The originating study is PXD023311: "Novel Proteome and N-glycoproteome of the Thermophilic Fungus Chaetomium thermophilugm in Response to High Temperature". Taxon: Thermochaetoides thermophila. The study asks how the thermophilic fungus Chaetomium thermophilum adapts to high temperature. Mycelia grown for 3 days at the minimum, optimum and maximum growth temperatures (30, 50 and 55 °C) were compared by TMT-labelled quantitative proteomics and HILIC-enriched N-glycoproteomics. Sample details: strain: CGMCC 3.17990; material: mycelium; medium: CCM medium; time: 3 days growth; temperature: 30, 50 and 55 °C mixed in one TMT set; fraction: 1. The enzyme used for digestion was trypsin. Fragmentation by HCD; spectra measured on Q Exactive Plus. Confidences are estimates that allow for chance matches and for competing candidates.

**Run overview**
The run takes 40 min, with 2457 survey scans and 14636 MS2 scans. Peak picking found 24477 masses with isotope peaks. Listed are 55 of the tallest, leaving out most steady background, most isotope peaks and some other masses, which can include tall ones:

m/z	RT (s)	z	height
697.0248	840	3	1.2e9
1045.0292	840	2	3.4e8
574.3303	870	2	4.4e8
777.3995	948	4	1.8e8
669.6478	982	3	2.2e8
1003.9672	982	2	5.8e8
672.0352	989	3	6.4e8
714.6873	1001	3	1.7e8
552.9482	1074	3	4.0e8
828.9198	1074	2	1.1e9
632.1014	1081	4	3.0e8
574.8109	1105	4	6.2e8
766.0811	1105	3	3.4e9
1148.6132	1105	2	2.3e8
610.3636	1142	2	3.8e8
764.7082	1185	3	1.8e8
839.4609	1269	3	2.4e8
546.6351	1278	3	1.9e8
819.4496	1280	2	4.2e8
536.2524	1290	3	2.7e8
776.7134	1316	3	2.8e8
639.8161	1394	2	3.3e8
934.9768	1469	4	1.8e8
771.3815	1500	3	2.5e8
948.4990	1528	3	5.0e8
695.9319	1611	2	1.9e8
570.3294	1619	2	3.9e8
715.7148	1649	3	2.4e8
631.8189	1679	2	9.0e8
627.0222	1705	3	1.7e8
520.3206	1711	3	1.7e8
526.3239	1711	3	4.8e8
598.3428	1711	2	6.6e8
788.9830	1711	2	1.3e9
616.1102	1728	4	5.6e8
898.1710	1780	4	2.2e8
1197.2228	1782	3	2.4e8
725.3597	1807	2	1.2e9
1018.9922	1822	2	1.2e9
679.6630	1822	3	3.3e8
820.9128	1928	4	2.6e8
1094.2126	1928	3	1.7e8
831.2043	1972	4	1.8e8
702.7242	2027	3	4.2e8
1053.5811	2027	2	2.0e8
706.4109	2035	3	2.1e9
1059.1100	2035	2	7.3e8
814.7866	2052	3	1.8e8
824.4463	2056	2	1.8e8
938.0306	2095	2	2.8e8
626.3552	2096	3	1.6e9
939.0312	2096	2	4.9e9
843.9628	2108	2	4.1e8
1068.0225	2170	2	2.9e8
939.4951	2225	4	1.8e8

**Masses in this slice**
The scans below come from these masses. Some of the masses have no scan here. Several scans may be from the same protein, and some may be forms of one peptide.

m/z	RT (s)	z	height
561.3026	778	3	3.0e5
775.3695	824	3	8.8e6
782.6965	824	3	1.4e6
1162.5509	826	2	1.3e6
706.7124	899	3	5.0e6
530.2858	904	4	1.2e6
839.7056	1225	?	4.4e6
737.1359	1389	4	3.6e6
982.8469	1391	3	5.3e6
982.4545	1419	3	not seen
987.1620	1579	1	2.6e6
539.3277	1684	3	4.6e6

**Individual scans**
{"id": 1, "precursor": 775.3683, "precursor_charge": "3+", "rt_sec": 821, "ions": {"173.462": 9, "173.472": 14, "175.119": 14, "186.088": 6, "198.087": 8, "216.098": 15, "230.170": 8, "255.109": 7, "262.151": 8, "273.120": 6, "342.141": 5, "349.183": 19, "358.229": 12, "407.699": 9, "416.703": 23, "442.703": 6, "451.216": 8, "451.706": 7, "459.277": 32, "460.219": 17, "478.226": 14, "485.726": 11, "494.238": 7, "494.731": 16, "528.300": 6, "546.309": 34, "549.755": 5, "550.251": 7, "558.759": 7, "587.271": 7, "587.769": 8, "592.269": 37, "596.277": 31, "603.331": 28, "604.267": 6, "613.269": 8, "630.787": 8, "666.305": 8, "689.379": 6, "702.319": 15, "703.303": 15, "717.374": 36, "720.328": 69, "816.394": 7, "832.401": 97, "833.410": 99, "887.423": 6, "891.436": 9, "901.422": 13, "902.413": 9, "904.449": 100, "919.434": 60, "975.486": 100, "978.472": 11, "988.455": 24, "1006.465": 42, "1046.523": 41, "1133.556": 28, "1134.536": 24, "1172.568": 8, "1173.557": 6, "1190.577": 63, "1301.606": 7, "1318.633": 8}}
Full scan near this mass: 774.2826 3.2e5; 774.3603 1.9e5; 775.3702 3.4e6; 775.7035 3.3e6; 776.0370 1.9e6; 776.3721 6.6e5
Ion assignments: 175.119 -> y1, 186.088 -> int(QG), 198.087 -> int(SQ-H2O), 216.098 -> int(SQ), 230.170 -> tag ion, 255.109 -> int(SQG-H2O), 262.151 -> y2, 273.120 -> int(SQG), 349.183 -> y3, 358.229 -> b2, 459.277 -> b3, 460.219 -> y4-H2O, 478.226 -> y4, 528.300 -> b4-H2O, 546.309 -> b4, 592.269 -> y5, 603.331 -> b5, 689.379 -> a6, 702.319 -> y6-H2O, 703.303 -> y6-NH3, 717.374 -> b6, 720.328 -> y6, 832.401 -> b7, 833.410 -> y7, 887.423 -> y8-NH3, 891.436 -> a8, 901.422 -> b8-H2O, 902.413 -> b8-NH3, 904.449 -> y8, 919.434 -> b8, 975.486 -> y9, 978.472 -> a9, 988.455 -> b9-H2O, 1006.465 -> b9, 1046.523 -> y10, 1133.556 -> y11, 1172.568 -> y12-H2O, 1173.557 -> y12-NH3, 1190.577 -> y12, 1301.606 -> y13-NH3, 1318.633 -> y13
Candidate peptides:
- (+229.16)-GATSGNDSSQGSAAAIQNESSR (confidence 0.99)

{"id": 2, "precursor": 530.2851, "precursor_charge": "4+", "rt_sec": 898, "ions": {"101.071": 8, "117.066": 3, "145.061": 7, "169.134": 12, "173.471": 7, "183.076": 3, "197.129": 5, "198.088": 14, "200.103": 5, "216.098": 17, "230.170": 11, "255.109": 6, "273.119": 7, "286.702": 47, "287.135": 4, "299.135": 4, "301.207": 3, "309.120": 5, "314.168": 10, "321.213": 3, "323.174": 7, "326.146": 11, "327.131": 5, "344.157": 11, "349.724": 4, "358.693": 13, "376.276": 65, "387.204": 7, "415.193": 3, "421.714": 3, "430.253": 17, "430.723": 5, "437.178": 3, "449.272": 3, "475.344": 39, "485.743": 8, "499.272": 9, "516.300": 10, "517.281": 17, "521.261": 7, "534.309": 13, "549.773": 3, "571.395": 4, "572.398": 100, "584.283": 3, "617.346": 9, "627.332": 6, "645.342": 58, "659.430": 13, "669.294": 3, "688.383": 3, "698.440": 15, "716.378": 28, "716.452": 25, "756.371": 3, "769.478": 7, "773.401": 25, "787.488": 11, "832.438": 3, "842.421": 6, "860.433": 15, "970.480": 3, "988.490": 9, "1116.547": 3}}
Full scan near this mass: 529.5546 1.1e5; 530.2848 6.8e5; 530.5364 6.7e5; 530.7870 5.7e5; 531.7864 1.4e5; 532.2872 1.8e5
Ion assignments: 101.071 -> immonium Q, 117.066 -> int(GS-CO), 145.061 -> int(GS), 169.134 -> int(PV-CO), 197.129 -> int(PV), 198.088 -> int(SQ-H2O), 200.103 -> int(QA), 216.098 -> int(SQ), 230.170 -> tag ion, 255.109 -> int(GSQ-H2O), 273.119 -> int(GSQ), 286.702 -> y3^2+, 287.135 -> int(SQA), 301.207 -> b1, 321.213 -> y4-H2O^2+, 344.157 -> int(SQAG), 349.724 -> y5-H2O^2+, 376.276 -> y1, 430.253 -> b2, 449.272 -> y7-H2O^2+, 475.344 -> y2, 499.272 -> b3-H2O, 517.281 -> b3, 572.398 -> y3, 617.346 -> a4, 627.332 -> b4-H2O, 645.342 -> b4, 659.430 -> y4, 688.383 -> a5, 698.440 -> y5-H2O, 716.378 -> b5, 716.452 -> y5, 756.371 -> b6-NH3, 769.478 -> y6-H2O, 773.401 -> b6, 787.488 -> y6, 832.438 -> a7, 842.421 -> b7-H2O, 860.433 -> b7, 970.480 -> b8-H2O, 988.490 -> b8, 1116.547 -> b10
Candidate peptides:
- (+229.16)-AESQAGSQAGSQAGSPVK(+229.16) (confidence 0.99)

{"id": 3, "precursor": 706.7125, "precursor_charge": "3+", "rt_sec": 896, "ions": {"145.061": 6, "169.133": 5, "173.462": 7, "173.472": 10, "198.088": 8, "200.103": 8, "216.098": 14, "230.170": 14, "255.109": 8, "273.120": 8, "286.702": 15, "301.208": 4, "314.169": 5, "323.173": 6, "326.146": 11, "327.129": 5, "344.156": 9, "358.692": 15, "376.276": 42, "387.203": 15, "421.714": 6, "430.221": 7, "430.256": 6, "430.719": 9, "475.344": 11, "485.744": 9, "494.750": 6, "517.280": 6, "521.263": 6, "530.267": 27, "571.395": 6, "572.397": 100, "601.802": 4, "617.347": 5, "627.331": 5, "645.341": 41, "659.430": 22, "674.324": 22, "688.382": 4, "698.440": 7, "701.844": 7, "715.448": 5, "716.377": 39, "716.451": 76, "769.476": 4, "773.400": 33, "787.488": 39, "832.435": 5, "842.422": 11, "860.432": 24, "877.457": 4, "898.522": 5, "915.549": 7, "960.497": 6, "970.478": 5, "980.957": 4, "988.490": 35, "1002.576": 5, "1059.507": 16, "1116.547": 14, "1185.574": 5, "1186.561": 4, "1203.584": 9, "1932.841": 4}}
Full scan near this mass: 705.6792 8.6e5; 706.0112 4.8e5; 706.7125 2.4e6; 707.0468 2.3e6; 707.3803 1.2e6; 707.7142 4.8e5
Same neutral mass as scan 2, in a different charge state and at about the same time. Shared peaks include scan 2's b10, y1, y2, y3, y3^2+, y4, y5 and y6.
Ion assignments: 145.061 -> int(GS), 198.088 -> int(SQ-H2O), 200.103 -> int(QA), 216.098 -> int(SQ), 230.170 -> tag ion, 255.109 -> int(GSQ-H2O), 273.120 -> int(GSQ), 286.702 -> y3^2+, 301.208 -> b1, 344.156 -> int(SQAG), 376.276 -> y1, 475.344 -> y2, 517.280 -> b3, 572.397 -> y3, 617.347 -> a4, 627.331 -> b4-H2O, 645.341 -> b4, 659.430 -> y4, 688.382 -> a5, 698.440 -> y5-H2O, 716.377 -> b5, 716.451 -> y5, 769.476 -> y6-H2O, 773.400 -> b6, 787.488 -> y6, 832.435 -> a7, 842.422 -> b7-H2O, 860.432 -> b7, 898.522 -> y7-NH3, 915.549 -> y7, 960.497 -> a8, 970.478 -> b8-H2O, 988.490 -> b8, 1002.576 -> y8, 1116.547 -> b10, 1185.574 -> b11-H2O, 1186.561 -> b11-NH3, 1203.584 -> b11
Candidate peptides:
- (+229.16)-AESQAGSQAGSQAGSPVK(+229.16) (confidence 0.99)

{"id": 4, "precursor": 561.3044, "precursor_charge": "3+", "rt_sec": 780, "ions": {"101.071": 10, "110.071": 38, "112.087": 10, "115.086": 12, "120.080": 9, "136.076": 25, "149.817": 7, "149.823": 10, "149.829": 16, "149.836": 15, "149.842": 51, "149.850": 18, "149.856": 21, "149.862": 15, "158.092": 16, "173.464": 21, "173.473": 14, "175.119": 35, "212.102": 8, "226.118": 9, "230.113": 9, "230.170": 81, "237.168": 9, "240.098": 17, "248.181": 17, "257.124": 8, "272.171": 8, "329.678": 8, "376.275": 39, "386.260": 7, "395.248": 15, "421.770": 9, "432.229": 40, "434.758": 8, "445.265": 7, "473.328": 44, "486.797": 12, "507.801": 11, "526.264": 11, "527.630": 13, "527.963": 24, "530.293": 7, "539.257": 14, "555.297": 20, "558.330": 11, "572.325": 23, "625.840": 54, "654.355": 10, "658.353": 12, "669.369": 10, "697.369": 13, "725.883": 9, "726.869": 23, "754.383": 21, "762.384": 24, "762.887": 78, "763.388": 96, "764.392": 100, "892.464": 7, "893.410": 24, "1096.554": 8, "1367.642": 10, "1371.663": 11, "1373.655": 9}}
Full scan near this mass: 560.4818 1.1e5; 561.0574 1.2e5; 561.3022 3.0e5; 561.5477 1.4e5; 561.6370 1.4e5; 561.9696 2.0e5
Ion assignments: 101.071 -> immonium Q, 112.087 -> immonium R-NH3, 136.076 -> immonium Y, 158.092 -> y1-NH3, 175.119 -> y1, 230.170 -> tag ion, 395.248 -> b3^2+, 432.229 -> b2, 507.801 -> b5^2+, 539.257 -> y5, 555.297 -> precursor-H2O^3+, 572.325 -> b6^2+, 625.840 -> y9^2+, 697.369 -> b8^2+, 725.883 -> b9^2+, 754.383 -> b10^2+, 893.410 -> y8
Candidate peptides:
- (+229.16)-SDK(+229.16)PQEYSGGR (confidence 0.99)

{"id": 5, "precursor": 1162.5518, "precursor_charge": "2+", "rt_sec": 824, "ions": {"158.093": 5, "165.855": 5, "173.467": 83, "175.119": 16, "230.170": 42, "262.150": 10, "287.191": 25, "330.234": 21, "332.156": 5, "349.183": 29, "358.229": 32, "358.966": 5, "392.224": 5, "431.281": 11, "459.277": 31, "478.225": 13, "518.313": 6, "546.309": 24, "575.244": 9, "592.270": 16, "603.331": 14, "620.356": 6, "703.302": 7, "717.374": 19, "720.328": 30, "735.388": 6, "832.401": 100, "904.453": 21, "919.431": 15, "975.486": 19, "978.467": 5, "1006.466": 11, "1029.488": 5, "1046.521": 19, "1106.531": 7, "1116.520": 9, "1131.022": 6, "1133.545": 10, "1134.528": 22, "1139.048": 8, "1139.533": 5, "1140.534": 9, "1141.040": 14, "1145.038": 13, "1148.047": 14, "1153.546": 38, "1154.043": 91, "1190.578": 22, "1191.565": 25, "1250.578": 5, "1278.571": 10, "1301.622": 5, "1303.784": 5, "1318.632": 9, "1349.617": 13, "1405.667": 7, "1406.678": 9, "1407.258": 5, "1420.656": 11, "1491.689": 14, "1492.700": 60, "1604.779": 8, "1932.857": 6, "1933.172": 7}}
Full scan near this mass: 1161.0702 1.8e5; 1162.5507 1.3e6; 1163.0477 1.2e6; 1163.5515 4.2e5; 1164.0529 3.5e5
Same neutral mass as scan 1, in a different charge state and at about the same time. Recurring here: that scan's y4, y5, y6, y8, y9, y10, y12 and y13.
Ion assignments: 158.093 -> y1-NH3, 175.119 -> y1, 230.170 -> tag ion, 262.150 -> y2, 287.191 -> b1, 330.234 -> a2, 332.156 -> y3-NH3, 349.183 -> y3, 358.229 -> b2, 431.281 -> a3, 459.277 -> b3, 478.225 -> y4, 518.313 -> a4, 546.309 -> b4, 575.244 -> y5-NH3, 592.270 -> y5, 603.331 -> b5, 703.302 -> y6-NH3, 717.374 -> b6, 720.328 -> y6, 832.401 -> b7, 904.453 -> y8, 919.431 -> b8, 975.486 -> y9, 978.467 -> a9, 1006.466 -> b9, 1029.488 -> y10-NH3, 1046.521 -> y10, 1106.531 -> a10, 1116.520 -> b10-H2O, 1134.528 -> b10, 1153.546 -> precursor-H2O^2+, 1154.043 -> precursor-NH3^2+, 1190.578 -> y12, 1250.578 -> a12, 1278.571 -> b12, 1318.632 -> y13, 1349.617 -> b13, 1405.667 -> y14, 1406.678 -> y14 M+1, 1420.656 -> b14, 1491.689 -> b15, 1492.700 -> y15, 1604.779 -> b16
Candidate peptides:
- (+229.16)-GATSGNDSSQGSAAAIQNESSR (confidence 0.99)

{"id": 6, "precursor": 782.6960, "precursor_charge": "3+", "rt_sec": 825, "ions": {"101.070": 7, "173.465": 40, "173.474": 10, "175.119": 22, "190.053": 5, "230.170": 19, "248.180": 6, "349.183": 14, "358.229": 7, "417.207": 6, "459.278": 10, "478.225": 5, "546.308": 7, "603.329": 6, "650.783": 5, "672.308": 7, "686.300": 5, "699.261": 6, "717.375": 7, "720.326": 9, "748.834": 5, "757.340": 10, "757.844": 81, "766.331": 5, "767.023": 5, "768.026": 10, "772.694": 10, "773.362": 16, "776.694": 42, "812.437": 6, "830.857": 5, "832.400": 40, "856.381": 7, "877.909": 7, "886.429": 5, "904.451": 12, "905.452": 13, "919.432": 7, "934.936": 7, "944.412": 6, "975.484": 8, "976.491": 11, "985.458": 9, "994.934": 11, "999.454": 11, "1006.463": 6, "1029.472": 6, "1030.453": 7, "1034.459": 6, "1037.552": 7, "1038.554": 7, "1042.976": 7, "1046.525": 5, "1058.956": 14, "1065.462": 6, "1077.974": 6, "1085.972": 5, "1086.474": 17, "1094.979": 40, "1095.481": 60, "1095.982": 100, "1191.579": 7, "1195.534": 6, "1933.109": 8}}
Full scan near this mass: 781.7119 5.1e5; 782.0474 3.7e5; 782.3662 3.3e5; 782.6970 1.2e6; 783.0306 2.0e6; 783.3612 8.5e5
Ion assignments: none
Candidate peptides: no reliable match

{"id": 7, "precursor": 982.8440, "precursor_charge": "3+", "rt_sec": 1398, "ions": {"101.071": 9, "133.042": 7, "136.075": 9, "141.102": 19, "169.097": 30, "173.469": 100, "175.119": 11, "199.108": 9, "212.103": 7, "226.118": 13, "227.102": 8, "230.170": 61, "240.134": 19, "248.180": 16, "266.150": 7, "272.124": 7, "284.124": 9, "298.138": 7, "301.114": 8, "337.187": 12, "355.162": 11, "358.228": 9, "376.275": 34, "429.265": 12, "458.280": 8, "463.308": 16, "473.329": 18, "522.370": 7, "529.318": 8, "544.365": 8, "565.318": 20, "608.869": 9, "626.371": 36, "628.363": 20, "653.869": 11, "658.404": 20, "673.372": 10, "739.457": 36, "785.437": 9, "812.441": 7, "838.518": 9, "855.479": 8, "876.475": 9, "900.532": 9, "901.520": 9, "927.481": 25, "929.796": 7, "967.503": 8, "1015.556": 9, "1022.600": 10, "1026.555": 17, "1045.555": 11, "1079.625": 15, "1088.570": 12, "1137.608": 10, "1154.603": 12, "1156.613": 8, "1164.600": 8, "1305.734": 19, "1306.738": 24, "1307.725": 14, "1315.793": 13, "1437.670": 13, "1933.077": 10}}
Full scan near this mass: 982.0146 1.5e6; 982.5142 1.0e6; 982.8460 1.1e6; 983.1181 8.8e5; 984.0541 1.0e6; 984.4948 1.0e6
Ion assignments: 101.071 -> immonium Q, 136.075 -> immonium Y, 230.170 -> tag ion, 284.124 -> int(PEG), 301.114 -> int(GQN(+0.98)), 355.162 -> int(QPE), 358.228 -> b1, 376.275 -> y1, 429.265 -> b2, 463.308 -> y2, 626.371 -> y3, 628.363 -> b4, 739.457 -> y4, 838.518 -> y5, 927.481 -> b7, 1022.600 -> y7, 1026.555 -> b8, 1079.625 -> y8, 1154.603 -> b9, 1305.734 -> y10, 1306.738 -> y10 M+1, 1437.670 -> b12-NH3
Candidate peptides:
- (+229.16)-QAAQQGNVQGQN(+0.98)GQPEGPSVIYSK(+229.16) selected as M+2 (confidence 0.80)

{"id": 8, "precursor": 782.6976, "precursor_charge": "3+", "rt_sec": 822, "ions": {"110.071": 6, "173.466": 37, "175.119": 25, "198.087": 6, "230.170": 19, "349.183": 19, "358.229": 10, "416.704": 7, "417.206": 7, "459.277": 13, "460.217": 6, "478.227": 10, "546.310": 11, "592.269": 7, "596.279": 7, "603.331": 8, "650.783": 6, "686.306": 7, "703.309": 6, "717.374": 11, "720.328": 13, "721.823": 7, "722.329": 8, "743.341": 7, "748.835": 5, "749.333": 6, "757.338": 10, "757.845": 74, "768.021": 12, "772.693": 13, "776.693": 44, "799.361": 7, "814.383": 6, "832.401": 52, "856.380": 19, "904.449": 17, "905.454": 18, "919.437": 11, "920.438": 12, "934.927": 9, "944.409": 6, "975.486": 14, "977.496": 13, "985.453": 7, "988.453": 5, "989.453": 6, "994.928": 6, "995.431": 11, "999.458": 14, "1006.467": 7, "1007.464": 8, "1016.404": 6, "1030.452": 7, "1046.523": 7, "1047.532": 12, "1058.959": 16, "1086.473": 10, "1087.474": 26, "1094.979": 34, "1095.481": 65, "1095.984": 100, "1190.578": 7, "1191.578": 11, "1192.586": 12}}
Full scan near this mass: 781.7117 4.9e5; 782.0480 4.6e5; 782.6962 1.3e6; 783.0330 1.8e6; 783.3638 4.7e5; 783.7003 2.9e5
Ion assignments: none
Candidate peptides: no confident match

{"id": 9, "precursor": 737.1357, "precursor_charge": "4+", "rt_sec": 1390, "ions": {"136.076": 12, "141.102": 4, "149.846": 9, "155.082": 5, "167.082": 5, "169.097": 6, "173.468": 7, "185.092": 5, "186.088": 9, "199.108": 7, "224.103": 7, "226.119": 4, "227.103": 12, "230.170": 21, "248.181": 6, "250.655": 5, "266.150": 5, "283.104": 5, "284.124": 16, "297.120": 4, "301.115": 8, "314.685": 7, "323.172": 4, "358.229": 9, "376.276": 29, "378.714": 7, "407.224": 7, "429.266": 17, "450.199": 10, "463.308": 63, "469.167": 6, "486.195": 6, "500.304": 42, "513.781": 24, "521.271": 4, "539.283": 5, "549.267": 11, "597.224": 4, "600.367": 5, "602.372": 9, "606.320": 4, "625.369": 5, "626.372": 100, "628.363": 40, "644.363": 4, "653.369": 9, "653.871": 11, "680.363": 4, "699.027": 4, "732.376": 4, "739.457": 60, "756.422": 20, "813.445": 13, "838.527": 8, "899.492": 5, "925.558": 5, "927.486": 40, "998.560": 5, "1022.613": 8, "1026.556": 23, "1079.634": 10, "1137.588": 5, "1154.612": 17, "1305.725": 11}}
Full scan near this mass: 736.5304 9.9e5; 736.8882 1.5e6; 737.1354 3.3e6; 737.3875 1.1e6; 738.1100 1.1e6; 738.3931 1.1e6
Ion assignments: 136.076 -> immonium Y, 155.082 -> int(GP), 167.082 -> int(PS-H2O), 185.092 -> int(PS), 186.088 -> int(QG), 199.108 -> int(PE-CO), 226.119 -> int(QP), 227.103 -> int(PE), 230.170 -> tag ion, 284.124 -> int(PEG), 301.115 -> int(GQN(+0.98)), 358.229 -> b1, 376.276 -> y1, 429.266 -> b2, 463.308 -> y2, 500.304 -> b3, 600.367 -> a4, 626.372 -> y3, 628.363 -> b4, 644.363 -> y10-H2O^2+, 653.369 -> y10^2+, 653.871 -> y10^2+ M+1, 732.376 -> precursor-H2O^4+, 739.457 -> y4, 756.422 -> b5, 813.445 -> b6, 838.527 -> y5, 899.492 -> a7, 925.558 -> y6, 927.486 -> b7, 998.560 -> a8, 1022.613 -> y7, 1026.556 -> b8, 1079.634 -> y8, 1137.588 -> b9-NH3, 1154.612 -> b9, 1305.725 -> y10
Candidate peptides:
- (+229.16)-QAAQQGNVQGQN(+0.98)GQPEGPSVIYSK(+229.16) selected as M+1 (confidence 0.75)
- (+229.16)-QAAQQGNVQGQNGQPEGPSVIYSK(+229.16) selected as M+2 (confidence 0.05)

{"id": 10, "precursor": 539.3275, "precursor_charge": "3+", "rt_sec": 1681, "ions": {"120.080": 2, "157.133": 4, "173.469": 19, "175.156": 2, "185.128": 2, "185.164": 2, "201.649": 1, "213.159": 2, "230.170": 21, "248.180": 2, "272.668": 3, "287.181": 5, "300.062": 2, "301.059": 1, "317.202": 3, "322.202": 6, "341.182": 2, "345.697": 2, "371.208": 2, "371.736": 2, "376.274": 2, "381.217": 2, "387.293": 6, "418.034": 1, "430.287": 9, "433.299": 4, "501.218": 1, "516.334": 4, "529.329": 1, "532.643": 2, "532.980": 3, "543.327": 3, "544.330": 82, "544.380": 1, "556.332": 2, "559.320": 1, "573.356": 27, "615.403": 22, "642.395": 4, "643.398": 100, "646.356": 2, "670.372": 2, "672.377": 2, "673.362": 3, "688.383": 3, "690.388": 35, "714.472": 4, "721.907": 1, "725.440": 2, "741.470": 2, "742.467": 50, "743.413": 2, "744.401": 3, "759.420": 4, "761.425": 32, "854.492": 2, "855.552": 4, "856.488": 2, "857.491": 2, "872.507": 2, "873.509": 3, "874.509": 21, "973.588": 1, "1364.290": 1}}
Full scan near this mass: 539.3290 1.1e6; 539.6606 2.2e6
Ion assignments: none
Candidate peptides: not identified

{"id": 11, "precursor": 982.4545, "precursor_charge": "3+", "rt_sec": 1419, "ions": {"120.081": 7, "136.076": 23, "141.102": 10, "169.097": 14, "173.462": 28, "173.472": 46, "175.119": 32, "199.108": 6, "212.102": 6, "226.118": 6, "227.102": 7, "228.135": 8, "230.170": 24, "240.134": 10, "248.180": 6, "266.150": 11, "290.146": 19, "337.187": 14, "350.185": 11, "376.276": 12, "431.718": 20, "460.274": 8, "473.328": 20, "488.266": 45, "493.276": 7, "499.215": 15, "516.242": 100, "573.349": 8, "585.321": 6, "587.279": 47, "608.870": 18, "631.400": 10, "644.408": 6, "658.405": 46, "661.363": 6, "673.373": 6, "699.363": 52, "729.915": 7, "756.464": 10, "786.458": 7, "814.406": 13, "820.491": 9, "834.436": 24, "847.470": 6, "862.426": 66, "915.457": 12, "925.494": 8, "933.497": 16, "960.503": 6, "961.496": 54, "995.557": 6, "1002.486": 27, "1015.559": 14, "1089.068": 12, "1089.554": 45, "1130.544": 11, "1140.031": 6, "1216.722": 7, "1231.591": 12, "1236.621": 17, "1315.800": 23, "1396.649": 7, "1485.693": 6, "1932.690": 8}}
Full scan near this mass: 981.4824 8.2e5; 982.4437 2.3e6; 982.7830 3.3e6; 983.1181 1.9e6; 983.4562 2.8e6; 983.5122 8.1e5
Ion assignments: 120.081 -> immonium F, 136.076 -> immonium Y, 141.102 -> int(AP-CO), 169.097 -> int(AP), 175.119 -> y1, 199.108 -> int(PE-CO), 212.102 -> int(NP), 227.102 -> int(PE), 228.135 -> int(VQ), 230.170 -> tag ion, 290.146 -> y2, 460.274 -> a3, 488.266 -> b3, 499.215 -> y4-NH3, 516.242 -> y4, 585.321 -> b4, 587.279 -> y5, 699.363 -> b5, 814.406 -> y7, 834.436 -> a6, 862.426 -> b6, 915.457 -> y8, 933.497 -> a7, 961.496 -> b7, 1002.486 -> y9, 1089.554 -> b8, 1130.544 -> y10, 1231.591 -> y11, 1236.621 -> b9, 1396.649 -> b10, 1485.693 -> y14-CH4SO
Candidate peptides:
- (+229.16)-SGNPNYVQFC(+57.02)GNM(+15.99)TQSTNLAPEDR (confidence 0.99)

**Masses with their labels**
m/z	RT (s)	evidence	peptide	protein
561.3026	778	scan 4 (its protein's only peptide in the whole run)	(+229.16)-SDK(+229.16)PQEYSGGR	protein disulfide-isomerase (G0SGB6) (rests on one peptide)
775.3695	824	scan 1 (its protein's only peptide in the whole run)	(+229.16)-GATSGNDSSQGSAAAIQNESSR	Kinase (G0RYL5) (rests on one peptide)
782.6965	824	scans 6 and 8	unknown	-
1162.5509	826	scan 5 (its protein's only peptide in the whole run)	(+229.16)-GATSGNDSSQGSAAAIQNESSR	Kinase (G0RYL5) (rests on one peptide)
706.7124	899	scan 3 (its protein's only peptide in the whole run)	(+229.16)-AESQAGSQAGSQAGSPVK(+229.16)	Translation initiation factor IF-2, mitochondrial (G0S2J5) (rests on one peptide)
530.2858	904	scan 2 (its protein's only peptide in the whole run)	(+229.16)-AESQAGSQAGSQAGSPVK(+229.16)	Translation initiation factor IF-2, mitochondrial (G0S2J5) (rests on one peptide)
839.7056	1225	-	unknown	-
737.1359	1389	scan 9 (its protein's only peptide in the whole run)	(+229.16)-QAAQQGNVQGQN(+0.98)GQPEGPSVIYSK(+229.16) selected as M+1 (uncertain)	Translation initiation factor IF-2, mitochondrial (G0S2J5) (rests on one peptide)
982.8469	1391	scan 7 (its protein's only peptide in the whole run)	(+229.16)-QAAQQGNVQGQN(+0.98)GQPEGPSVIYSK(+229.16) selected as M+2 (uncertain)	Translation initiation factor IF-2, mitochondrial (G0S2J5), if the peptide is right (rests on one peptide)
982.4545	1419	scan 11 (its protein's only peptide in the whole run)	(+229.16)-SGNPNYVQFC(+57.02)GNM(+15.99)TQSTNLAPEDR	uba4 (rests on one peptide)
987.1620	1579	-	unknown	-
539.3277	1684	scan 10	unknown	-

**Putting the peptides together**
- Scans 2, 3 and 9: 2 peptides of Translation initiation factor IF-2, mitochondrial (CTHT_0017450, G0S2J5, Chaetomium thermophilum). These scans cover residues 282-305 and 589-606 of its 1303 residues. Scan 7 may belong here too.